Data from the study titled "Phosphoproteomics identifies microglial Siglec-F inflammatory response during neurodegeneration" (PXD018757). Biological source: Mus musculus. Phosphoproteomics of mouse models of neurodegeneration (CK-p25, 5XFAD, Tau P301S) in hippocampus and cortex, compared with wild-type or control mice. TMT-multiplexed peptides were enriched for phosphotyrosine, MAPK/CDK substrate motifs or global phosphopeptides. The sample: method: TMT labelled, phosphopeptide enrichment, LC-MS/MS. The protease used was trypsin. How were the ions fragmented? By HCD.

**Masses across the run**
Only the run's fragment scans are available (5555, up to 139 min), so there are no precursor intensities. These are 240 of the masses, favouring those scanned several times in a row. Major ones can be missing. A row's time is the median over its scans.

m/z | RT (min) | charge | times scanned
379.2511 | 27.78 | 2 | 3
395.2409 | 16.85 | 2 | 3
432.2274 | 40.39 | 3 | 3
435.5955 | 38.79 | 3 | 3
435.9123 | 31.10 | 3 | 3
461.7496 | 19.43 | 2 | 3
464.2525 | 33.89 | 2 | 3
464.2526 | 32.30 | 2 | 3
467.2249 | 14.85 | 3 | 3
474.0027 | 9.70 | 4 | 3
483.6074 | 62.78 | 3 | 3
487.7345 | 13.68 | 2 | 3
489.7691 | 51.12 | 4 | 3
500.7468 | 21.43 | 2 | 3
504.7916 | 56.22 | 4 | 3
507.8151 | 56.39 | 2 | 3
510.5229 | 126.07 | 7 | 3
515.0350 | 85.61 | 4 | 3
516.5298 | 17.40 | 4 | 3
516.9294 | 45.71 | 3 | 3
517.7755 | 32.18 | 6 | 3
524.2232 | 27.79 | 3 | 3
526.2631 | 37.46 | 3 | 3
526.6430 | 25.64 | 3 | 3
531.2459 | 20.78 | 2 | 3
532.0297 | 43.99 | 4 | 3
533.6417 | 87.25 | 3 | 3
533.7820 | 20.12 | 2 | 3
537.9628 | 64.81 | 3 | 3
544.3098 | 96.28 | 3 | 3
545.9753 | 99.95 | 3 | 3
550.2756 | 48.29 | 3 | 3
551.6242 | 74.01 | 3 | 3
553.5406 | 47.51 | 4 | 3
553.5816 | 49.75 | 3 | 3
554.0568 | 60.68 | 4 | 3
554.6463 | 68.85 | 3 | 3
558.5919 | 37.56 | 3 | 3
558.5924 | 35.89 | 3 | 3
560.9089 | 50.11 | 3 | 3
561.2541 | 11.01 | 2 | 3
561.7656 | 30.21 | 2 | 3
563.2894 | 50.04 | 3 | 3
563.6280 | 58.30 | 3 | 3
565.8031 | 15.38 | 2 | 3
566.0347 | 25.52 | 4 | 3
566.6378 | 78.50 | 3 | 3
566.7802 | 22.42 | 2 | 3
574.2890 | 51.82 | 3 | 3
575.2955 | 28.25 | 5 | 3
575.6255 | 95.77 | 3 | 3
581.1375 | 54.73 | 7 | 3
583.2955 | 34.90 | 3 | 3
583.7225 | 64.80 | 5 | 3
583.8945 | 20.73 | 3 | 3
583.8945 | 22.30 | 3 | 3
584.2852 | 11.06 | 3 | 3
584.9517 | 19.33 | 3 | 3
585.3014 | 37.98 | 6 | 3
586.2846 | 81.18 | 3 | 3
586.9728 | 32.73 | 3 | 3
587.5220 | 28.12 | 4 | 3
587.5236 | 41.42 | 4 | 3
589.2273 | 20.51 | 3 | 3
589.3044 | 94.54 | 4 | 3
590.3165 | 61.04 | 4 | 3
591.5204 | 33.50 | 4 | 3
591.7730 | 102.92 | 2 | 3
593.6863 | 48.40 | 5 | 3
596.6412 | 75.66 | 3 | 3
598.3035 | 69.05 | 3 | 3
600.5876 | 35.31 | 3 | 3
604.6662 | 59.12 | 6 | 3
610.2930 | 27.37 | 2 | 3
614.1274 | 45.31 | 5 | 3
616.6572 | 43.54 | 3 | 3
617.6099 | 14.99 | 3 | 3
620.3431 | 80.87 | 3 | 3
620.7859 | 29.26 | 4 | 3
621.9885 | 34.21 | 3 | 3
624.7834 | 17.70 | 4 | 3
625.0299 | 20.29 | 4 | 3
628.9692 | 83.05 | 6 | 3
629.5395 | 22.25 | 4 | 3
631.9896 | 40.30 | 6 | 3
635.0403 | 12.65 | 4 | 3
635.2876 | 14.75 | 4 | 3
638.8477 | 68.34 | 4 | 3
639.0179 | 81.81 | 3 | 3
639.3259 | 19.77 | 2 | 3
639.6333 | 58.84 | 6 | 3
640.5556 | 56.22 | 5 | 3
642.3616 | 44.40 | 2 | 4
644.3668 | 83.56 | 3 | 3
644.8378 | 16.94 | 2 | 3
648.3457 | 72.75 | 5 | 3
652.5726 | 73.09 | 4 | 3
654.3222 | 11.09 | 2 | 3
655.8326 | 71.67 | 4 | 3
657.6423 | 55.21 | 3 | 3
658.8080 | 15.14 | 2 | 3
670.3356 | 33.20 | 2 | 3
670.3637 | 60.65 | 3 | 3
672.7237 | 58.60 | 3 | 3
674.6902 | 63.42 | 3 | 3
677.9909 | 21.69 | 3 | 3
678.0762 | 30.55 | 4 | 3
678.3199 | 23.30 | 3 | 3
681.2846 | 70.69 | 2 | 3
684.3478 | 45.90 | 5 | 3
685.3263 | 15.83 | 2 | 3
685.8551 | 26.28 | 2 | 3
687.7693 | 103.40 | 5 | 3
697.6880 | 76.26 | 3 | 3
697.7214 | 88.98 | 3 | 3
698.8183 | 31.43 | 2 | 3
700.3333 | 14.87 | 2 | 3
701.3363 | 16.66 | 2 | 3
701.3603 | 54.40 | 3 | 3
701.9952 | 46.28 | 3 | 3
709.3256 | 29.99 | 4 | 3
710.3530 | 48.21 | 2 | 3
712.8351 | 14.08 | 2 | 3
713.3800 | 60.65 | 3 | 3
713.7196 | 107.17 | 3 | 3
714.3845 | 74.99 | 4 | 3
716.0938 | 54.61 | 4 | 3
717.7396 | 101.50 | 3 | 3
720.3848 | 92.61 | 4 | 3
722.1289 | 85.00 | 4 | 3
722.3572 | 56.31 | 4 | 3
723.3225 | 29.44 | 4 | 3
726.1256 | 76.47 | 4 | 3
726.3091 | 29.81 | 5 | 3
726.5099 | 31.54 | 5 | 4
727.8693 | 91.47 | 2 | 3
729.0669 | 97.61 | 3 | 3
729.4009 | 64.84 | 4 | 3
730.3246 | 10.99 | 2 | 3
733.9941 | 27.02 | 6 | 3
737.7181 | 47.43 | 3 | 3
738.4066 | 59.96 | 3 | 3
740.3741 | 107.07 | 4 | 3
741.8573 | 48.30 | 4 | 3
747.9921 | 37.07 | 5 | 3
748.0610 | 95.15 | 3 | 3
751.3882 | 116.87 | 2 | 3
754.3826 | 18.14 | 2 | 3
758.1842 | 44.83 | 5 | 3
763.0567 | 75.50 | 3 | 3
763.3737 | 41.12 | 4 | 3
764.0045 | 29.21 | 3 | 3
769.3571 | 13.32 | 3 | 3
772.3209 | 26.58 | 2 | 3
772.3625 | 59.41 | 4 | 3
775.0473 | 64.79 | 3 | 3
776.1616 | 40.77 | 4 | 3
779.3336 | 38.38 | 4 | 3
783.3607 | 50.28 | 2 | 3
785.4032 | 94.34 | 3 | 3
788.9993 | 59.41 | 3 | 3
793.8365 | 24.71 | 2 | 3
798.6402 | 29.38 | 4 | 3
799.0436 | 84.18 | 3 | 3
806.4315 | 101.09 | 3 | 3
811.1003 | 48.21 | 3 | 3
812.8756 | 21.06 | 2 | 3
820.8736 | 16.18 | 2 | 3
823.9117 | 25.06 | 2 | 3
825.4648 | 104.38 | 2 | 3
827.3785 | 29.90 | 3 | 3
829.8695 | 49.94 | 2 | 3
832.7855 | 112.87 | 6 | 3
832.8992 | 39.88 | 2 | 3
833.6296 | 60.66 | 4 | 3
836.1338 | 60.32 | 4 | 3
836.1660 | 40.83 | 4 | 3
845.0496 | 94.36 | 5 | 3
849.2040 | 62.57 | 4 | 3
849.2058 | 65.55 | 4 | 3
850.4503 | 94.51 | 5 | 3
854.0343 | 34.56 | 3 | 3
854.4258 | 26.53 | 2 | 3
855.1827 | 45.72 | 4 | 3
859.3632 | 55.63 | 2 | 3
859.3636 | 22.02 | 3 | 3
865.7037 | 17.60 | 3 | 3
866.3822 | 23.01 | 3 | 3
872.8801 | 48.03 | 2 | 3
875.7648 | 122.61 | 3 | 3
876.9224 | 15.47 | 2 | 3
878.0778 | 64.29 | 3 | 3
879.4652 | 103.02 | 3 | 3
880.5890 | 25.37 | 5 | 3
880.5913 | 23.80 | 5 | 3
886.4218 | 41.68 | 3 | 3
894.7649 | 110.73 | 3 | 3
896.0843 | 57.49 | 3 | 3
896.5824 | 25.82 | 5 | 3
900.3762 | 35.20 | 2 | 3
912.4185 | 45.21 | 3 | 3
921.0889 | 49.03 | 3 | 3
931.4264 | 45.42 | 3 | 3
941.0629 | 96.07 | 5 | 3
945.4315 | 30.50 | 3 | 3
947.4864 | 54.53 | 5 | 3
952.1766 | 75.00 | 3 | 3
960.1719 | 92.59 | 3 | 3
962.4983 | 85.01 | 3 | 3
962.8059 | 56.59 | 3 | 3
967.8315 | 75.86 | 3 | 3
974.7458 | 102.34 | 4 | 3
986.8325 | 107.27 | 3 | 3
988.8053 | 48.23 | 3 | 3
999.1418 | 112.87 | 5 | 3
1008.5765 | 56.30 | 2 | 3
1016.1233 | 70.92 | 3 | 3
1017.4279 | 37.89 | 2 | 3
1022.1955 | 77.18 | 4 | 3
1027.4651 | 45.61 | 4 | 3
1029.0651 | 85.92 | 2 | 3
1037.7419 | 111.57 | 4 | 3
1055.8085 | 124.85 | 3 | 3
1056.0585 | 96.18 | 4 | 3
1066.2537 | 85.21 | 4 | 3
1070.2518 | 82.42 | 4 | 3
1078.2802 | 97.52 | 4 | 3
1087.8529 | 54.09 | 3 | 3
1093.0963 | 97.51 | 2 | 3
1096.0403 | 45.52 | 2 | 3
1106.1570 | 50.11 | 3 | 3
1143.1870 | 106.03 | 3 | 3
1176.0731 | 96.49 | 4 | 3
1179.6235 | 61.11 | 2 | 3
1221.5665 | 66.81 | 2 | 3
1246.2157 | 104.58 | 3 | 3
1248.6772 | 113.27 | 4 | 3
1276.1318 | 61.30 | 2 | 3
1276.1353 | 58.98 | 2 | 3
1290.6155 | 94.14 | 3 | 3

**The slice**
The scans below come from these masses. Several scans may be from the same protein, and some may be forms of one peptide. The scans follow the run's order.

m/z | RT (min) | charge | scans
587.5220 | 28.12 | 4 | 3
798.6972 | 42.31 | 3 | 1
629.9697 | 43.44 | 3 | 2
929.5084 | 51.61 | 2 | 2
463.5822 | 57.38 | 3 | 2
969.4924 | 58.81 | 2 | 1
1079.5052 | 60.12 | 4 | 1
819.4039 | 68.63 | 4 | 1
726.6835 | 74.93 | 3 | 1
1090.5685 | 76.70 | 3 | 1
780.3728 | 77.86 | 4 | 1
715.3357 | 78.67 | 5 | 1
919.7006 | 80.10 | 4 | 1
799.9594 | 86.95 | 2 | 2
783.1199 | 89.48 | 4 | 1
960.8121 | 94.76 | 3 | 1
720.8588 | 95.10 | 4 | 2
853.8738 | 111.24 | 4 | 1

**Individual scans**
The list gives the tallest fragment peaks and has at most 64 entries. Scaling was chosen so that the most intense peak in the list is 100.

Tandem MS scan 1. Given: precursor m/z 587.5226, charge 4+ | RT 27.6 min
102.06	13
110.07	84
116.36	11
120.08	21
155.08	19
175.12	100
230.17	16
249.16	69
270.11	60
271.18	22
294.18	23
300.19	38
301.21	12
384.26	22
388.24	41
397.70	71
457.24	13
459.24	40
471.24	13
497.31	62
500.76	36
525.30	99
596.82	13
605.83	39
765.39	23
Candidates, best first:
#1 [+229.1629]-ASHPGDFPLT[+79.9663]PHAS[+79.9663]PDRR 90%
Matched peaks: [(175.12, "y1 +R"), (301.21, "b1 +[+229.1629]-A"), (388.24, "b2 +S"), (525.30, "b3 +H"), (397.70, "b6²⁺ +PGD"), (471.24, "b7²⁺ +F"), (459.24, "y8-H3PO4²⁺"), (497.31, "a3"), (155.08, "int. PG"), (270.11, "int. PGD"), (110.07, "immonium H"), (120.08, "immonium F"), (230.17, "cleaved tag")]

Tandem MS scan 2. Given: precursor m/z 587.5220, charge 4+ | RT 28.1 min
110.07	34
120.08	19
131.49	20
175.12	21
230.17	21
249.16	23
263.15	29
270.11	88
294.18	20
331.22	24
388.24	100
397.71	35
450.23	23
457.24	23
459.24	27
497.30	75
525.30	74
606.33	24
The same precursor as scan 1. Recurring here: scan 1's b2, b3, b6²⁺ and y1.
Candidates, best first:
#1 [+229.1629]-ASHPGDFPLT[+79.9663]PHAS[+79.9663]PDRR 90%
Matched peaks: [(175.12, "y1 +R"), (331.22, "y2 +R"), (388.24, "b2 +[+229.1629]-AS"), (525.30, "b3 +H"), (263.15, "b3²⁺"), (397.71, "b6²⁺ +PGD"), (459.24, "y8-H3PO4²⁺"), (497.30, "a3"), (270.11, "int. PGD"), (110.07, "immonium H"), (120.08, "immonium F"), (230.17, "cleaved tag")]

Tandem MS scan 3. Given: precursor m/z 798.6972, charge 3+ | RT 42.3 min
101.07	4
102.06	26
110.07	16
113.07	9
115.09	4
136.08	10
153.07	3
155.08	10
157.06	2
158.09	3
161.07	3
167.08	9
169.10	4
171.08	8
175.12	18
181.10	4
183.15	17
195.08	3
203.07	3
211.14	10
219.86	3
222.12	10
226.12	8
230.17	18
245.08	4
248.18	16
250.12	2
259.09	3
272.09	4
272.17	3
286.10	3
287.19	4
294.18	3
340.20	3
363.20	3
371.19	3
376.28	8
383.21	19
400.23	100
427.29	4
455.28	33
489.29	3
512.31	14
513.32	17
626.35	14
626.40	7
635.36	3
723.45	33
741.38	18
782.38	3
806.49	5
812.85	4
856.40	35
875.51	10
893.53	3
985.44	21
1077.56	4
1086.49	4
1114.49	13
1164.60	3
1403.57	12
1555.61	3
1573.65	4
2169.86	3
Candidates, best first:
#1 [+229.1629]-GPAGNDDEESSDST[+79.9663]PLLPGAR 95%
Matched peaks: [(175.12, "y1 +R"), (400.23, "y4 +PGA"), (513.32, "y5 +L"), (626.40, "y6 +L"), (723.45, "y7 +P"), (287.19, "b1 +[+229.1629]-G"), (455.28, "b3 +PA"), (512.31, "b4 +G"), (626.35, "b5 +N"), (741.38, "b6 +D"), (856.40, "b7 +D"), (985.44, "b8 +E"), (1114.49, "b9 +E"), (1403.57, "b12 +SSD"), (158.09, "y1-NH3"), (383.21, "y4-NH3"), (806.49, "y8-H3PO4"), (893.53, "y9-H3PO4"), (1573.65, "b14-H3PO4"), (427.29, "a3"), (1086.49, "a9"), (155.08, "int. PG"), (169.10, "int. PA"), (183.15, "int. PL-CO"), (203.07, "int. SD"), (211.14, "int. PL"), (226.12, "int. PAG"), (245.08, "int. DE"), (259.09, "int. EE"), (102.06, "immonium E"), (230.17, "cleaved tag")]

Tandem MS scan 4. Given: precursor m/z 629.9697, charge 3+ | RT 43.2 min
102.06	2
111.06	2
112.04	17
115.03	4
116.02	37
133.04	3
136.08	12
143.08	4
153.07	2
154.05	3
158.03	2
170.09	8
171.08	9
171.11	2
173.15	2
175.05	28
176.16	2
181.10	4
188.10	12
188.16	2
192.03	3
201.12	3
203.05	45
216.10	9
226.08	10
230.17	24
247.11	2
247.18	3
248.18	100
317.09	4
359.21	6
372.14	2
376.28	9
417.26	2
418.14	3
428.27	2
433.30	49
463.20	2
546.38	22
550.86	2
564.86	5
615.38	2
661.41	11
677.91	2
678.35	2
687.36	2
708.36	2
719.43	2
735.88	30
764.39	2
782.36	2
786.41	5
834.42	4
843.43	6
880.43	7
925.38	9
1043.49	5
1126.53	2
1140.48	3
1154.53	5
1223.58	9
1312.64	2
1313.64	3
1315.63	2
Candidates, best first: no peptide assigned

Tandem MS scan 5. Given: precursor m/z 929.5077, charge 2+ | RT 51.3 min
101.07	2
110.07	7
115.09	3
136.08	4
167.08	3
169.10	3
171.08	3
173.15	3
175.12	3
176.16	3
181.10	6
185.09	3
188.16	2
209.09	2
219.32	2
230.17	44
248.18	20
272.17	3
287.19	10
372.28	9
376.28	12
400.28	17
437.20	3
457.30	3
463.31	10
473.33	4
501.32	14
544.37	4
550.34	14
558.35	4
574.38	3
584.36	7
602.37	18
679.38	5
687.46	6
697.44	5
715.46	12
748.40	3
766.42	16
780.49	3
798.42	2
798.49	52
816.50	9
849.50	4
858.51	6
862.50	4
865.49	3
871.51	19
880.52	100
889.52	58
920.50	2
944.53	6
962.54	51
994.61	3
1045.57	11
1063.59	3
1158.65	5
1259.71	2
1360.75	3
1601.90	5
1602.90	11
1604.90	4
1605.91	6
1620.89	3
Candidates, best first:
#1 [+229.1629]-GLTTLT[+79.9663]PVSESSK[+229.1629] 99%
Matched peaks: [(376.28, "y1 +K[+229.1629]"), (463.31, "y2 +S"), (550.34, "y3 +S"), (679.38, "y4 +E"), (766.42, "y5 +S"), (865.49, "y6 +V"), (962.54, "y7 +P"), (287.19, "b1 +[+229.1629]-G"), (400.28, "b2 +L"), (501.32, "b3 +T"), (602.37, "b4 +T"), (715.46, "b5 +L"), (748.40, "y5-H2O"), (944.53, "y7-H2O"), (1045.57, "y8-H3PO4"), (1158.65, "y9-H3PO4"), (1259.71, "y10-H3PO4"), (1360.75, "y11-H3PO4"), (584.36, "b4-H2O"), (697.44, "b5-H2O"), (798.49, "b6-H3PO4"), (994.61, "b8-H3PO4"), (372.28, "a2"), (473.33, "a3"), (574.38, "a4"), (687.46, "a5"), (880.52, "precursor-H3PO4²⁺"), (920.50, "precursor-H2O²⁺"), (230.17, "cleaved tag")]

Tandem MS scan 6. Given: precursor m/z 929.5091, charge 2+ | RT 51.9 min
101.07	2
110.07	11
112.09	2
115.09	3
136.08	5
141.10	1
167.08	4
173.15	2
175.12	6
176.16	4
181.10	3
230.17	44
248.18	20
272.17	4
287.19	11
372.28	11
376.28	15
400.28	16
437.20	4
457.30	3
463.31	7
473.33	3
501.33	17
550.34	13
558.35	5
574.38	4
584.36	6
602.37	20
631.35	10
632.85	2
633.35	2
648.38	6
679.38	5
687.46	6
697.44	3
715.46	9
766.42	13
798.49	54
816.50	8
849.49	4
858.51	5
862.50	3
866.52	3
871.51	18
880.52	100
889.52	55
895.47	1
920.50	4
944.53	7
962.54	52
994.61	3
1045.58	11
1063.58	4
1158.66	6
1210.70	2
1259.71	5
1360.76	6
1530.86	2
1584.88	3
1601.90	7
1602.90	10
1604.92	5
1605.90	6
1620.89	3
The same precursor as scan 5. Recurring here: that scan's b4, b5, y1, y2, y3, y4, y5 and y7.
Candidates, best first:
#1 [+229.1629]-GLTTLT[+79.9663]PVSESSK[+229.1629] 99%
Matched peaks: [(376.28, "y1 +K[+229.1629]"), (463.31, "y2 +S"), (550.34, "y3 +S"), (679.38, "y4 +E"), (766.42, "y5 +S"), (962.54, "y7 +PV"), (287.19, "b1 +[+229.1629]-G"), (400.28, "b2 +L"), (501.33, "b3 +T"), (602.37, "b4 +T"), (715.46, "b5 +L"), (944.53, "y7-H2O"), (1045.58, "y8-H3PO4"), (1158.66, "y9-H3PO4"), (1259.71, "y10-H3PO4"), (1360.76, "y11-H3PO4"), (584.36, "b4-H2O"), (697.44, "b5-H2O"), (798.49, "b6-H3PO4"), (994.61, "b8-H3PO4"), (1210.70, "b10-H3PO4"), (372.28, "a2"), (473.33, "a3"), (574.38, "a4"), (687.46, "a5"), (880.52, "precursor-H3PO4²⁺"), (920.50, "precursor-H2O²⁺"), (230.17, "cleaved tag")]

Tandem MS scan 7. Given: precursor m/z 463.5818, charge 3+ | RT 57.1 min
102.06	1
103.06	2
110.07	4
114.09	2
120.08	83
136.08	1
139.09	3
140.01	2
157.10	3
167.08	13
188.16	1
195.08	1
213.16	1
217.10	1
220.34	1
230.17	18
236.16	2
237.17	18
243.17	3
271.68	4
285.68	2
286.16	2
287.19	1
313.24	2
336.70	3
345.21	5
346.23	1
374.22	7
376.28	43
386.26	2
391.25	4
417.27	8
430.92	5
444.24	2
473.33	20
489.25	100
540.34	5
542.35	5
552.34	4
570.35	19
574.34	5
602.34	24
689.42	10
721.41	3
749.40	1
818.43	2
Candidates, best first:
#1 [+229.1629]-GSDLFS[+79.9663]PK[+229.1629] 99%
Matched peaks: [(376.28, "y1 +K[+229.1629]"), (473.33, "y2 +P"), (237.17, "y2²⁺"), (287.19, "b1 +[+229.1629]-G"), (374.22, "b2 +S"), (489.25, "b3 +D"), (602.34, "b4 +L"), (749.40, "b5 +F"), (542.35, "y3-H3PO4"), (271.68, "y3-H3PO4²⁺"), (689.42, "y4-H3PO4"), (345.21, "y4-H3PO4²⁺"), (818.43, "b6-H3PO4"), (346.23, "a2"), (574.34, "a4"), (721.41, "a5"), (430.92, "precursor-H3PO4³⁺"), (120.08, "immonium F"), (230.17, "cleaved tag")]

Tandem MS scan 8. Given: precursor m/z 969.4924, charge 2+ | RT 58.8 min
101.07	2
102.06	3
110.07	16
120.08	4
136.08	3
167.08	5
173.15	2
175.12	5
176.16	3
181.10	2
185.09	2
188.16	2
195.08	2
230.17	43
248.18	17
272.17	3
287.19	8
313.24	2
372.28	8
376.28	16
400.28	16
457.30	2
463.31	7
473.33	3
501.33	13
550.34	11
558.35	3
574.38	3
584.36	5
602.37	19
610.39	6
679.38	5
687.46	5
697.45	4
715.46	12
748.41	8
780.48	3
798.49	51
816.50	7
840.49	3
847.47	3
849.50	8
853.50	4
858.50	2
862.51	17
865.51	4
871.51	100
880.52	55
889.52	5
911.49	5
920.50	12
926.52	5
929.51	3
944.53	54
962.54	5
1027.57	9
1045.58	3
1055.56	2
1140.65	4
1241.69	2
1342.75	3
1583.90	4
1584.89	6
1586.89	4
Relative to scan 6, this peptide measures about 79.97 Da heavier. Recurring here: that scan's b2, b3, b4, b5, y1, y2, y3 and y4.
Candidates, best first:
#1 [+229.1629]-GLTTLT[+79.9663]PVS[+79.9663]ESSK[+229.1629] 99%
Matched peaks: [(376.28, "y1 +K[+229.1629]"), (463.31, "y2 +S"), (550.34, "y3 +S"), (679.38, "y4 +E"), (287.19, "b1 +[+229.1629]-G"), (400.28, "b2 +L"), (501.33, "b3 +T"), (602.37, "b4 +T"), (715.46, "b5 +L"), (748.41, "y5-H3PO4"), (847.47, "y6-H3PO4"), (944.53, "y7-H3PO4"), (584.36, "b4-H2O"), (697.45, "b5-H2O"), (798.49, "b6-H3PO4"), (372.28, "a2"), (473.33, "a3"), (574.38, "a4"), (687.46, "a5"), (920.50, "precursor-H3PO4²⁺"), (102.06, "immonium E"), (230.17, "cleaved tag")]

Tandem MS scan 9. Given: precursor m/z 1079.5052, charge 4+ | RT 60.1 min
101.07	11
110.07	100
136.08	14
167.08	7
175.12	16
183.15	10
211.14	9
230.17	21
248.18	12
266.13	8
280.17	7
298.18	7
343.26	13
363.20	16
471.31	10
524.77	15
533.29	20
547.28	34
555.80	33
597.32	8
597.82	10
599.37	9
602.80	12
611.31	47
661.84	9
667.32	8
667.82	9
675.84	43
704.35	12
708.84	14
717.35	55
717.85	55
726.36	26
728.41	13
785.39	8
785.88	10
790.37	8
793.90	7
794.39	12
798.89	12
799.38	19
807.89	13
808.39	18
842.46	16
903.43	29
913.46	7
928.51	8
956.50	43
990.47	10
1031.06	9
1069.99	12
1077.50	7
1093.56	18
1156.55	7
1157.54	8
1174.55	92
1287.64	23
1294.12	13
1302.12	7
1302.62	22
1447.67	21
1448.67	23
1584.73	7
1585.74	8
Candidates, best first:
#1 [+229.1629]-LQQENNHQETYPLSVS[+79.9663]PVENNHC[+57.0215]LPSSPWQESTR 70%
#2 [+229.1629]-LQQENNHQETYPLS[+79.9663]VSPVENNHC[+57.0215]LPSSPWQESTR 20%
Matched peaks for the first candidate: [(175.12, "y1 +R"), (363.20, "y3 +ST"), (903.43, "y7"), (990.47, "y8 +S"), (1077.50, "y9 +S"), (1174.55, "y10 +P"), (1287.64, "y11 +L"), (1447.67, "y12 +C[+57.0215]"), (1584.73, "y13 +H"), (343.26, "b1 +[+229.1629]-L"), (471.31, "b2 +Q"), (599.37, "b3 +Q"), (728.41, "b4 +E"), (842.46, "b5 +N"), (956.50, "b6 +N"), (1093.56, "b7 +H"), (547.28, "b7²⁺"), (611.31, "b8²⁺ +Q"), (675.84, "b9²⁺ +E"), (726.36, "b10²⁺ +T"), (807.89, "b11²⁺ +Y"), (1156.55, "y10-H2O"), (1302.12, "y23-H3PO4²⁺"), (602.80, "b8-NH3²⁺"), (667.32, "b9-NH3²⁺"), (717.35, "b10-H2O²⁺"), (798.89, "b11-H2O²⁺"), (799.38, "b11-NH3²⁺"), (928.51, "a6"), (183.15, "int. PL-CO"), (211.14, "int. PL"), (266.13, "int. HQ"), (280.17, "int. PLS-H2O"), (298.18, "int. PLS"), (101.07, "immonium Q"), (110.07, "immonium H"), (136.08, "immonium Y"), (230.17, "cleaved tag"), (667.82, "b9-NH3²⁺ M+1"), (717.85, "b10-H2O²⁺ M+1"), (808.39, "b11²⁺ M+1"), (1302.62, "y23-H3PO4²⁺ M+1"), (1448.67, "y12 M+1"), (1585.74, "y13 M+1")]

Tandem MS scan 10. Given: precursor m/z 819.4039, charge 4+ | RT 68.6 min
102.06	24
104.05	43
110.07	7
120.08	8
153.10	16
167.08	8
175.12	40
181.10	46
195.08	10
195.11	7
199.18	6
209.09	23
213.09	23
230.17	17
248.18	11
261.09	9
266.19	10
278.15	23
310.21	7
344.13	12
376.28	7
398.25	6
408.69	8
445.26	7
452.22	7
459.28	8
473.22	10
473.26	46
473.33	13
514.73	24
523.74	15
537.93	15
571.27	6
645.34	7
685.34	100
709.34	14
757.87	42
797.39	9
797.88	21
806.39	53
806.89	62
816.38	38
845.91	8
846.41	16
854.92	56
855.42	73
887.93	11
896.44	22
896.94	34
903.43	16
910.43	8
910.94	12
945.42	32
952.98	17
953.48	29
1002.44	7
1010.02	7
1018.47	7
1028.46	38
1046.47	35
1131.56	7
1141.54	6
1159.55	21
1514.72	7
Candidates, best first:
#1 [+229.1629]-GGEPDMETLILT[+79.9663]PPPGTAGLDEEGEAGRR 99%
Matched peaks: [(175.12, "y1 +R"), (459.28, "y4 +AGR"), (645.34, "y6 +GE"), (903.43, "y8 +EE"), (452.22, "y8²⁺"), (1018.47, "y9 +D"), (709.34, "y14²⁺"), (1514.72, "y15 +P"), (757.87, "y15²⁺"), (806.39, "y16²⁺ +P"), (537.93, "y16³⁺"), (854.92, "y17²⁺ +P"), (473.26, "b3 +[+229.1629]-GGE"), (685.34, "b5 +PD"), (816.38, "b6 +M"), (945.42, "b7 +E"), (1046.47, "b8 +T"), (1159.55, "b9 +L"), (797.39, "y16-H2O²⁺"), (797.88, "y16-NH3²⁺"), (845.91, "y17-H2O²⁺"), (846.41, "y17-NH3²⁺"), (896.44, "y18-H3PO4²⁺"), (952.98, "y19-H3PO4²⁺"), (1028.46, "b8-H2O"), (1141.54, "b9-H2O"), (445.26, "a3"), (1131.56, "a9"), (195.11, "int. PP"), (213.09, "int. PD"), (261.09, "int. ME"), (344.13, "int. PDM"), (102.06, "immonium E"), (104.05, "immonium M"), (230.17, "cleaved tag"), (806.89, "y16²⁺ M+1"), (855.42, "y17²⁺ M+1"), (896.94, "y18-H3PO4²⁺ M+1"), (953.48, "y19-H3PO4²⁺ M+1")]

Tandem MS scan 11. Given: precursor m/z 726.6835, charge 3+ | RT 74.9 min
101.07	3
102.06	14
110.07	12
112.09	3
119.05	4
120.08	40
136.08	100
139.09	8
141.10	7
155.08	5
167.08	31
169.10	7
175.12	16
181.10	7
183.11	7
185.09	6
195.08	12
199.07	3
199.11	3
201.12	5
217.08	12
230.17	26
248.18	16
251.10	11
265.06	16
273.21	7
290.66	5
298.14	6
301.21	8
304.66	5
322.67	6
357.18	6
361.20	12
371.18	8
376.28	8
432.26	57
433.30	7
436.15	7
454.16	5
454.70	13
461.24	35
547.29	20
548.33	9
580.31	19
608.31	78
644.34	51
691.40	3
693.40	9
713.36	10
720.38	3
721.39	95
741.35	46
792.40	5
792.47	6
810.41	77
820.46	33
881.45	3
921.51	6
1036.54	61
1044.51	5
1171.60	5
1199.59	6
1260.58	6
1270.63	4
Candidates, best first:
#1 [+229.1629]-AC[+57.0215]FLVTDYAPS[+79.9663]PDGSIR 99%
Matched peaks: [(175.12, "y1 +R"), (432.26, "y4 +GSI"), (547.29, "y5 +D"), (644.34, "y6 +P"), (322.67, "y6²⁺"), (454.70, "y8²⁺ +PS[+79.9663]"), (301.21, "b1 +[+229.1629]-A"), (461.24, "b2 +C[+57.0215]"), (608.31, "b3 +F"), (721.39, "b4 +L"), (820.46, "b5 +V"), (921.51, "b6 +T"), (1036.54, "b7 +D"), (1199.59, "b8 +Y"), (1270.63, "b9 +A"), (713.36, "y7-H3PO4"), (357.18, "y7-H3PO4²⁺"), (810.41, "y8-H3PO4"), (881.45, "y9-H3PO4"), (1044.51, "y10-H3PO4"), (1260.58, "y12-H3PO4"), (273.21, "a1"), (580.31, "a3"), (693.40, "a4"), (792.47, "a5"), (1171.60, "a8"), (141.10, "int. AP-CO"), (169.10, "int. AP"), (183.11, "int. VT-H2O"), (199.07, "int. TD-H2O"), (201.12, "int. VT"), (217.08, "int. TD"), (265.06, "int. PS[+79.9663]"), (112.09, "immonium R-NH3"), (120.08, "immonium F"), (136.08, "immonium Y"), (230.17, "cleaved tag")]

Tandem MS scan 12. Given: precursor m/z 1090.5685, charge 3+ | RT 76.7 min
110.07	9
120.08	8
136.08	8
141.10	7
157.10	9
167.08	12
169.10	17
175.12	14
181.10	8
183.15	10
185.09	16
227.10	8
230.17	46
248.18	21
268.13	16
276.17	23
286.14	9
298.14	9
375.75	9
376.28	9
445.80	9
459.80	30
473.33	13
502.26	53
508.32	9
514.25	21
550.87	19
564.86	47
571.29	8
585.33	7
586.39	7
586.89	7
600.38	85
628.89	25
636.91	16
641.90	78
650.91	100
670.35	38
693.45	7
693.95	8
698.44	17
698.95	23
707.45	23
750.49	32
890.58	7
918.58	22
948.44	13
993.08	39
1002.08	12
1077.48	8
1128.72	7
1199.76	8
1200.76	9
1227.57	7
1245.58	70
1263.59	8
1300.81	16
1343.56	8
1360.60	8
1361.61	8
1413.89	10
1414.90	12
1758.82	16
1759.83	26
Candidates, best first:
#1 [+229.1629]-YK[+229.1629]PAPLATLPSTLDPAEYDVS[+79.9663]PETR 99%
Matched peaks: [(175.12, "y1 +R"), (276.17, "y2 +T"), (502.26, "y4 +PE"), (1343.56, "y11"), (750.49, "b2 +[+229.1629]-YK[+229.1629]"), (375.75, "b2²⁺"), (918.58, "b4 +PA"), (459.80, "b4²⁺"), (508.32, "b5²⁺ +P"), (1128.72, "b6 +L"), (564.86, "b6²⁺"), (1199.76, "b7 +A"), (600.38, "b7²⁺"), (1300.81, "b8 +T"), (650.91, "b8²⁺"), (1413.89, "b9 +L"), (707.45, "b9²⁺"), (571.29, "y5-H3PO4"), (670.35, "y6-H3PO4"), (948.44, "y8-H3PO4"), (1077.48, "y9-H3PO4"), (1245.58, "y11-H3PO4"), (1360.60, "y12-H3PO4"), (1758.82, "y16-H3PO4"), (641.90, "b8-H2O²⁺"), (698.44, "b9-H2O²⁺"), (890.58, "a4"), (141.10, "int. PA-CO"), (157.10, "int. PS-CO"), (167.08, "int. PS-H2O"), (169.10, "int. PA"), (185.09, "int. PS"), (227.10, "int. PE"), (268.13, "int. PST-H2O"), (286.14, "int. PST"), (298.14, "int. PAE"), (514.25, "int. PSTLD"), (136.08, "immonium Y"), (230.17, "cleaved tag"), (698.95, "b9-H2O²⁺ M+1"), (1200.76, "b7 M+1"), (1361.61, "y12-H3PO4 M+1"), (1414.90, "b9 M+1"), (1759.83, "y16-H3PO4 M+1")]

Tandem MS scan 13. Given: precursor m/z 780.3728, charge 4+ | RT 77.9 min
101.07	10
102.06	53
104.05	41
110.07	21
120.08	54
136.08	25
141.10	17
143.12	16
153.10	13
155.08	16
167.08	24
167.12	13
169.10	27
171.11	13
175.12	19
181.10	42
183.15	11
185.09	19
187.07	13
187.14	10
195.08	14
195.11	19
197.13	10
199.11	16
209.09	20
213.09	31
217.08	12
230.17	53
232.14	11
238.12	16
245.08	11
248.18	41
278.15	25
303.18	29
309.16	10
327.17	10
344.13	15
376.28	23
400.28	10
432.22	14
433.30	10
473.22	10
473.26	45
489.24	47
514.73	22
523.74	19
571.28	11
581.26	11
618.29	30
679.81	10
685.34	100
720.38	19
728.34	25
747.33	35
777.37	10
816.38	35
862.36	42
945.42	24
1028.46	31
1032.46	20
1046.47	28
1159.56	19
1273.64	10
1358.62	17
Compared with scan 10, the neutral mass is about 156.12 Da lighter. Shared peaks include scan 10's b3, b5, b6, b7, b8, b9 and y1. Moved by the same mass, divided by the ion's charge: scan 10's y9 to 862.36 (y8 here), y15 to 1358.62 (y14 here), y15²⁺ to 679.81 (y14²⁺ here), y16²⁺ to 728.34 (y15²⁺ here).
Candidates, best first:
#1 [+229.1629]-GGEPDMETLILT[+79.9663]PPPGTAGLDEEGEAGR 98%
Matched peaks: [(175.12, "y1 +R"), (232.14, "y2 +G"), (303.18, "y3 +A"), (432.22, "y4 +E"), (489.24, "y5 +G"), (618.29, "y6 +E"), (747.33, "y7 +E"), (862.36, "y8 +D"), (1032.46, "y10 +GL"), (1358.62, "y14"), (679.81, "y14²⁺"), (728.34, "y15²⁺ +P"), (473.26, "b3 +[+229.1629]-GGE"), (685.34, "b5 +PD"), (816.38, "b6 +M"), (945.42, "b7 +E"), (1046.47, "b8 +T"), (1159.56, "b9 +L"), (1028.46, "b8-H2O"), (143.12, "int. GL-CO"), (155.08, "int. PG"), (167.12, "int. PP-CO"), (171.11, "int. GL"), (185.09, "int. PD-CO"), (187.07, "int. GE"), (195.11, "int. PP"), (213.09, "int. PD"), (217.08, "int. DE-CO"), (245.08, "int. DE"), (327.17, "int. PGTA"), (344.13, "int. PDM"), (102.06, "immonium E"), (104.05, "immonium M"), (230.17, "cleaved tag")]

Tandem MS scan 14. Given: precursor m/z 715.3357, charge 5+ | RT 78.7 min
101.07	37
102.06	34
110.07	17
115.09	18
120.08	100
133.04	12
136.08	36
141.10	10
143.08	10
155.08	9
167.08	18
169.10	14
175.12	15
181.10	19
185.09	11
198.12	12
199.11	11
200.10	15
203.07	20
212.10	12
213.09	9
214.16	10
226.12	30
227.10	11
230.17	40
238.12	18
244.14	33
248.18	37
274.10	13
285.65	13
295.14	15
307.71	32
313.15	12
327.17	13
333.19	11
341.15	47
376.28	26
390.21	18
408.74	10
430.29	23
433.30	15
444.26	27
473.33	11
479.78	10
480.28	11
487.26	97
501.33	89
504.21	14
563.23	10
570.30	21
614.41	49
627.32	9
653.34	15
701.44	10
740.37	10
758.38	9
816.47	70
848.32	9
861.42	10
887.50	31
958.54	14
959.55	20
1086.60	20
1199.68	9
Candidates, best first:
#1 [+229.1629]-TVAISDAAQLPQDYC[+57.0215]TT[+79.9663]PGGTLFSTT[+79.9663]PGGTR 55%
#2 [+229.1629]-TVAISDAAQLPQDYC[+57.0215]TTPGGT[+79.9663]LFSTT[+79.9663]PGGTR 20%
#3 [+229.1629]-TVAISDAAQLPQDYC[+57.0215]T[+79.9663]TPGGTLFSTT[+79.9663]PGGTR 10%
#4 [+229.1629]-TVAISDAAQLPQDY[+79.9663]C[+57.0215]TTPGGTLFSTT[+79.9663]PGGTR 5%
Matched peaks for the first candidate: [(175.12, "y1 +R"), (333.19, "y3 +GT"), (390.21, "y4 +G"), (487.26, "y5 +P"), (244.14, "y5²⁺"), (430.29, "b2 +[+229.1629]-TV"), (501.33, "b3 +A"), (614.41, "b4 +I"), (701.44, "b5 +S"), (816.47, "b6 +D"), (887.50, "b7 +A"), (958.54, "b8 +A"), (1086.60, "b9 +Q"), (1199.68, "b10 +L"), (570.30, "y6-H3PO4"), (285.65, "y6-H3PO4²⁺"), (758.38, "y8-H3PO4"), (473.33, "a3"), (115.09, "int. AA-CO"), (143.08, "int. AA"), (155.08, "int. PG"), (198.12, "int. PQ-CO"), (200.10, "int. AQ"), (203.07, "int. SD"), (212.10, "int. PGG"), (226.12, "int. PQ"), (274.10, "int. SDA"), (313.15, "int. PGGT"), (341.15, "int. PQD"), (504.21, "int. PQDY"), (101.07, "immonium Q"), (120.08, "immonium F"), (133.04, "immonium C(cam)"), (136.08, "immonium Y"), (230.17, "cleaved tag")]

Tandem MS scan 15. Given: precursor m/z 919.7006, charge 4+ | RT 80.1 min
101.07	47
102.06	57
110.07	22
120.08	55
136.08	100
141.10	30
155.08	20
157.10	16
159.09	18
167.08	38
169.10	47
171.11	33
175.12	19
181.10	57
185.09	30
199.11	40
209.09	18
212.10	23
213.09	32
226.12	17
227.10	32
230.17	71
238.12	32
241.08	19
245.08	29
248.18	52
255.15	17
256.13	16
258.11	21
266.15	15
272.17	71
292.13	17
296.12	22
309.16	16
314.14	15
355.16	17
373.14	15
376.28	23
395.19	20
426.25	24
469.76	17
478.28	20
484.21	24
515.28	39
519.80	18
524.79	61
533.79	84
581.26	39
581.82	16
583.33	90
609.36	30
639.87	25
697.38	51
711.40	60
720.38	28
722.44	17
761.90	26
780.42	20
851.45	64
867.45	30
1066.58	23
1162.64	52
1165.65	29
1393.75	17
Candidates, best first:
#1 [+229.1629]-LEHLESQVLDEQTYQEDEPTIAS[+79.9663]PVGWPR 99%
Matched peaks: [(175.12, "y1 +R"), (272.17, "y2 +P"), (515.28, "y4 +GW"), (711.40, "y6 +PV"), (609.36, "b3 +[+229.1629]-LEH"), (722.44, "b4 +L"), (426.25, "b5²⁺ +E"), (469.76, "b6²⁺ +S"), (1066.58, "b7 +Q"), (533.79, "b7²⁺"), (1165.65, "b8 +V"), (583.33, "b8²⁺"), (639.87, "b9²⁺ +L"), (1393.75, "b10 +D"), (697.38, "b10²⁺"), (761.90, "b11²⁺ +E"), (255.15, "y2-NH3"), (780.42, "y7-H3PO4"), (851.45, "y8-H3PO4"), (1162.64, "y11-H3PO4"), (581.82, "y11-H3PO4²⁺"), (524.79, "b7-H2O²⁺"), (867.45, "b13-H2O²⁺"), (157.10, "int. VG"), (171.11, "int. PT-CO"), (181.10, "int. PT-H2O"), (199.11, "int. PT"), (209.09, "int. EP-H2O"), (227.10, "int. EP"), (245.08, "int. DE"), (258.11, "int. EQ"), (292.13, "int. YQ"), (373.14, "int. DEQ"), (101.07, "immonium Q"), (102.06, "immonium E"), (110.07, "immonium H"), (136.08, "immonium Y"), (159.09, "immonium W"), (230.17, "cleaved tag")]

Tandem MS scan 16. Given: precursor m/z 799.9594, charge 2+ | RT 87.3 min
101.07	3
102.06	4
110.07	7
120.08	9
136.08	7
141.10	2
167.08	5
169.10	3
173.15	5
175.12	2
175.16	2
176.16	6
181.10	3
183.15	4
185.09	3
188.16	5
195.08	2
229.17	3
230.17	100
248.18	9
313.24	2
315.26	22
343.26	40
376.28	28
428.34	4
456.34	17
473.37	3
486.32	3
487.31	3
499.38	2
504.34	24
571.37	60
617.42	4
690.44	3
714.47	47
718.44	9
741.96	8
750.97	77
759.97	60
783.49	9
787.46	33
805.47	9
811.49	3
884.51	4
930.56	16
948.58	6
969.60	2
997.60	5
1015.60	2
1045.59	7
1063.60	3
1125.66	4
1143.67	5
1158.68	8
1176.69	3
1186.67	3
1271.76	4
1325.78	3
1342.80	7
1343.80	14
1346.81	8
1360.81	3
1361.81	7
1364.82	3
Candidates, best first:
#1 [+229.1629]-LLDFS[+79.9663]PIQK[+229.1629] 99%
Matched peaks: [(376.28, "y1 +K[+229.1629]"), (504.34, "y2 +Q"), (617.42, "y3 +I"), (714.47, "y4 +P"), (343.26, "b1 +[+229.1629]-L"), (456.34, "b2 +L"), (571.37, "b3 +D"), (718.44, "b4 +F"), (486.32, "y2-H2O"), (487.31, "y2-NH3"), (783.49, "y5-H3PO4"), (930.56, "y6-H3PO4"), (1045.59, "y7-H3PO4"), (1158.68, "y8-H3PO4"), (787.46, "b5-H3PO4"), (884.51, "b6-H3PO4"), (997.60, "b7-H3PO4"), (1125.66, "b8-H3PO4"), (315.26, "a1"), (428.34, "a2"), (690.44, "a4"), (750.97, "precursor-H3PO4²⁺"), (101.07, "immonium Q"), (120.08, "immonium F"), (230.17, "cleaved tag")]

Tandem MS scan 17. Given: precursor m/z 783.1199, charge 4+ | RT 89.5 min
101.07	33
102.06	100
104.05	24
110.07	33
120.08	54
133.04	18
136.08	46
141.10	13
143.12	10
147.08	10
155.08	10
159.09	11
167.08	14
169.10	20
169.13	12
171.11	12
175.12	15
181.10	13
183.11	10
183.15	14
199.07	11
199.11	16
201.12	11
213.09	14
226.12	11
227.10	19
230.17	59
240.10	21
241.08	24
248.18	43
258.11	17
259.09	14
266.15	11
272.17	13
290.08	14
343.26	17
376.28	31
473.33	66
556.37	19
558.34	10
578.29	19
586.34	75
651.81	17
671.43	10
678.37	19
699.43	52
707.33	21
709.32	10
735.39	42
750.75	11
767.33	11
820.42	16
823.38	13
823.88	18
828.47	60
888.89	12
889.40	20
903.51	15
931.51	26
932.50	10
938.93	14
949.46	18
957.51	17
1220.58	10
Candidates, best first:
#1 [+229.1629]-IGGELEEQAVMLDDFS[+79.9663]HELESTQSR 99%
Matched peaks: [(175.12, "y1 +R"), (578.29, "y5"), (707.33, "y6 +E"), (820.42, "y7 +L"), (949.46, "y8 +E"), (343.26, "b1 +[+229.1629]-I"), (586.34, "b4 +GGE"), (699.43, "b5 +L"), (828.47, "b6 +E"), (957.51, "b7 +E"), (651.81, "y11-H3PO4²⁺"), (709.32, "y12-H3PO4²⁺"), (823.38, "y14-H3PO4²⁺"), (888.89, "y15-H3PO4²⁺"), (558.34, "a4"), (671.43, "a5"), (101.07, "immonium Q"), (102.06, "immonium E"), (104.05, "immonium M"), (110.07, "immonium H"), (120.08, "immonium F"), (230.17, "cleaved tag"), (823.88, "y14-H3PO4²⁺ M+1"), (889.40, "y15-H3PO4²⁺ M+1")]

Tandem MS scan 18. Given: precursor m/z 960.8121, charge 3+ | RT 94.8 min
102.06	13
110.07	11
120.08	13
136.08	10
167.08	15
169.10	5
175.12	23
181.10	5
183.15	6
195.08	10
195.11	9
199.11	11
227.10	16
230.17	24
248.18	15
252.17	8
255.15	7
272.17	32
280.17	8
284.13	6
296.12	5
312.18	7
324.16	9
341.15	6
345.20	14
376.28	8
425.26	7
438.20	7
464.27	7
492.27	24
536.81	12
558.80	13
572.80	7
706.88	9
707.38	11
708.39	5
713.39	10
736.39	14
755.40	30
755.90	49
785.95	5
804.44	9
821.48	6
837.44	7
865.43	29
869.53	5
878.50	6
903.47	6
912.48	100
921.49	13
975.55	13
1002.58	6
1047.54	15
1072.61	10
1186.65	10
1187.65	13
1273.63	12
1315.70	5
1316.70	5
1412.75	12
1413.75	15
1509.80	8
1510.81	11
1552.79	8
Candidates, best first:
#1 [+229.1629]-DFPFELS[+79.9663]PEPPEGGPPGPWILHR 99%
Matched peaks: [(175.12, "y1 +R"), (312.18, "y2 +H"), (425.26, "y3 +L"), (821.48, "y6 +PWI"), (878.50, "y7 +G"), (975.55, "y8 +P"), (1072.61, "y9 +P"), (536.81, "y9²⁺"), (1186.65, "y11 +GG"), (1315.70, "y12 +E"), (1412.75, "y13 +P"), (706.88, "y13²⁺"), (1509.80, "y14 +P"), (755.40, "y14²⁺"), (345.20, "b1 +[+229.1629]-D"), (492.27, "b2 +F"), (736.39, "b4 +PF"), (865.43, "b5 +E"), (1047.54, "b7-H3PO4"), (1273.63, "b9-H3PO4"), (464.27, "a2"), (708.39, "a4"), (837.44, "a5"), (284.13, "int. PEG"), (324.16, "int. PEP"), (341.15, "int. PEGG"), (438.20, "int. PPEGG"), (102.06, "immonium E"), (110.07, "immonium H"), (120.08, "immonium F"), (230.17, "cleaved tag"), (707.38, "y13²⁺ M+1"), (755.90, "y14²⁺ M+1"), (1187.65, "y11 M+1"), (1316.70, "y12 M+1"), (1413.75, "y13 M+1"), (1510.81, "y14 M+1")]

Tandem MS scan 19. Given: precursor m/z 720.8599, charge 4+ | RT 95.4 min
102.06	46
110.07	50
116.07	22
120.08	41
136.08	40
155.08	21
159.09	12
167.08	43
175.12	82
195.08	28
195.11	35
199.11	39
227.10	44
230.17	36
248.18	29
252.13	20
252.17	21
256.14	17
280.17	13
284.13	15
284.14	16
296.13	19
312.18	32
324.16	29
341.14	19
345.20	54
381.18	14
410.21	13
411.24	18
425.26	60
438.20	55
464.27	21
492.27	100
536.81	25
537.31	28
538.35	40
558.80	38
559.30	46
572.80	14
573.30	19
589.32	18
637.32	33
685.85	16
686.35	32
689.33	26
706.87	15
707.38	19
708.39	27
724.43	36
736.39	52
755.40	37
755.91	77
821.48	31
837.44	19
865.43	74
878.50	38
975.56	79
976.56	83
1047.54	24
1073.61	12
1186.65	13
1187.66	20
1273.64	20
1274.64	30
Same neutral mass as scan 18, at another charge. Shared peaks include that scan's y3, y6, y7, y8, y9²⁺, y11, y13²⁺ and y14²⁺.
Candidates, best first:
#1 [+229.1629]-DFPFELS[+79.9663]PEPPEGGPPGPWILHR 99%
Matched peaks: [(175.12, "y1 +R"), (312.18, "y2 +H"), (425.26, "y3 +L"), (538.35, "y4 +I"), (724.43, "y5 +W"), (821.48, "y6 +P"), (411.24, "y6²⁺"), (878.50, "y7 +G"), (975.56, "y8 +P"), (536.81, "y9²⁺ +P"), (1186.65, "y11 +GG"), (706.87, "y13²⁺ +PE"), (755.40, "y14²⁺ +P"), (345.20, "b1 +[+229.1629]-D"), (492.27, "b2 +F"), (589.32, "b3 +P"), (736.39, "b4 +F"), (865.43, "b5 +E"), (1047.54, "b7-H3PO4"), (1273.64, "b9-H3PO4"), (464.27, "a2"), (708.39, "a4"), (837.44, "a5"), (155.08, "int. GP"), (195.11, "int. PP"), (199.11, "int. PE-CO"), (227.10, "int. PE"), (252.13, "int. GPP"), (256.14, "int. PW-CO"), (284.13, "int. PEG"), (284.14, "int. PW"), (324.16, "int. PEP"), (341.14, "int. PEGG"), (381.18, "int. PPEG"), (438.20, "int. PPEGG"), (102.06, "immonium E"), (110.07, "immonium H"), (120.08, "immonium F"), (159.09, "immonium W"), (230.17, "cleaved tag"), (537.31, "y9²⁺ M+1"), (707.38, "y13²⁺ M+1"), (976.56, "y8 M+1"), (1274.64, "b9-H3PO4 M+1")]

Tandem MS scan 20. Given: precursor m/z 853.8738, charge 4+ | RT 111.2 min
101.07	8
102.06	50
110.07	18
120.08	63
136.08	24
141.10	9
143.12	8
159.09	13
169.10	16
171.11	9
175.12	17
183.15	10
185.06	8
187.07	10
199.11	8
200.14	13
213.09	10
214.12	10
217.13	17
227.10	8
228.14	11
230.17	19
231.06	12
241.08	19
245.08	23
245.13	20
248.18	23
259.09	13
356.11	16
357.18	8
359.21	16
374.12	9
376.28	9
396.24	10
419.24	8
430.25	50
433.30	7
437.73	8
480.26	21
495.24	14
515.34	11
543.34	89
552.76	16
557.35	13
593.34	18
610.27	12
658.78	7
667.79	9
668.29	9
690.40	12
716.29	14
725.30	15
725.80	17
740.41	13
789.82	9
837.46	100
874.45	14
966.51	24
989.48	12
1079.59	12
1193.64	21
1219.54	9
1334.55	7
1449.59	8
Candidates, best first:
#1 [+229.1629]-EALFS[+79.9663]DDDDDDEEEDAVNLEPFISAFR 99%
Matched peaks: [(175.12, "y1 +R"), (480.26, "y4 +SAF"), (593.34, "y5 +I"), (740.41, "y6 +F"), (837.46, "y7 +P"), (419.24, "y7²⁺"), (966.51, "y8 +E"), (1079.59, "y9 +L"), (1193.64, "y10 +N"), (359.21, "b1 +[+229.1629]-E"), (430.25, "b2 +A"), (543.34, "b3 +L"), (690.40, "b4 +F"), (874.45, "b6-H3PO4"), (989.48, "b7-H3PO4"), (1219.54, "b9-H3PO4"), (1334.55, "b10-H3PO4"), (1449.59, "b11-H3PO4"), (515.34, "a3"), (143.12, "int. AV-CO"), (171.11, "int. AV"), (187.07, "int. DA"), (199.11, "int. EP-CO"), (200.14, "int. NL-CO"), (214.12, "int. VN"), (217.13, "int. PF-CO"), (227.10, "int. EP"), (228.14, "int. NL"), (231.06, "int. DD"), (241.08, "int. EE-H2O"), (245.08, "int. DE"), (245.13, "int. PF"), (259.09, "int. EE"), (356.11, "int. DEE-H2O"), (357.18, "int. NLE"), (374.12, "int. DEE"), (102.06, "immonium E"), (120.08, "immonium F"), (230.17, "cleaved tag")]

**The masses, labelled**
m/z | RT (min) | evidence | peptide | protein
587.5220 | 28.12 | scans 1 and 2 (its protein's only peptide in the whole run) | [+229.1629]-ASHPGDFPLT[+79.9663]PHAS[+79.9663]PDRR | Sema6b (rests on one peptide)
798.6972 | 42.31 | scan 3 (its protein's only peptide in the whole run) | [+229.1629]-GPAGNDDEESSDST[+79.9663]PLLPGAR | Slc17a5 (rests on one peptide)
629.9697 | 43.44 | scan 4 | unknown | -
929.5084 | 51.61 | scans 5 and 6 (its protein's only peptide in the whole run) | [+229.1629]-GLTTLT[+79.9663]PVSESSK[+229.1629] | Slc6a8 (rests on one peptide)
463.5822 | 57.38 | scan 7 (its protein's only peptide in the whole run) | [+229.1629]-GSDLFS[+79.9663]PK[+229.1629] | Vps45 (rests on one peptide)
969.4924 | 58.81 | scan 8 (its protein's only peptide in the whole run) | [+229.1629]-GLTTLT[+79.9663]PVS[+79.9663]ESSK[+229.1629] | Slc6a8 (rests on one peptide)
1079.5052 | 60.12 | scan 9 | [+229.1629]-LQQENNHQETYPLSVS[+79.9663]PVENNHC[+57.0215]LPSSPWQESTR (site uncertain) | Etv6
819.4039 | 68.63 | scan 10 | [+229.1629]-GGEPDMETLILT[+79.9663]PPPGTAGLDEEGEAGRR | Ajm1
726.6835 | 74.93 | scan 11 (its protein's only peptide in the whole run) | [+229.1629]-AC[+57.0215]FLVTDYAPS[+79.9663]PDGSIR | Kcnc3 (rests on one peptide)
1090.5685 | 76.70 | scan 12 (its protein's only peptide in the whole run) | [+229.1629]-YK[+229.1629]PAPLATLPSTLDPAEYDVS[+79.9663]PETR | Ndufb4 (rests on one peptide)
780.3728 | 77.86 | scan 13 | [+229.1629]-GGEPDMETLILT[+79.9663]PPPGTAGLDEEGEAGR | Ajm1
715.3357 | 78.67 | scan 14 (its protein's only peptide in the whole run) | [+229.1629]-TVAISDAAQLPQDYC[+57.0215]TT[+79.9663]PGGTLFSTT[+79.9663]PGGTR (site uncertain) | Eif4ebp2 (rests on one peptide)
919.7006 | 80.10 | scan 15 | [+229.1629]-LEHLESQVLDEQTYQEDEPTIAS[+79.9663]PVGWPR | Etv6
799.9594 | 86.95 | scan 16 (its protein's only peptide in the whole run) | [+229.1629]-LLDFS[+79.9663]PIQK[+229.1629] | Rpgr (rests on one peptide)
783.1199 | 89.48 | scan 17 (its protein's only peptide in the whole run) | [+229.1629]-IGGELEEQAVMLDDFS[+79.9663]HELESTQSR | Stx6 (rests on one peptide)
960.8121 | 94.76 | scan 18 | [+229.1629]-DFPFELS[+79.9663]PEPPEGGPPGPWILHR | Scyl1
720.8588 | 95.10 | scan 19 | [+229.1629]-DFPFELS[+79.9663]PEPPEGGPPGPWILHR | Scyl1
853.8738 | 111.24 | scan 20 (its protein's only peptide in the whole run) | [+229.1629]-EALFS[+79.9663]DDDDDDEEEDAVNLEPFISAFR | Gprasp1 (rests on one peptide)

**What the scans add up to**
- Scans 9 and 15: 2 peptides of Transcription factor ETV6 (Etv6, P97360). These scans cover residues 225-258 and 430-458 of its 485 residues.
- Scans 10 and 13: 2 peptides of Apical junction component 1 homolog (Ajm1, A2AJA9). These scans cover residues 863-891 of its 974 residues.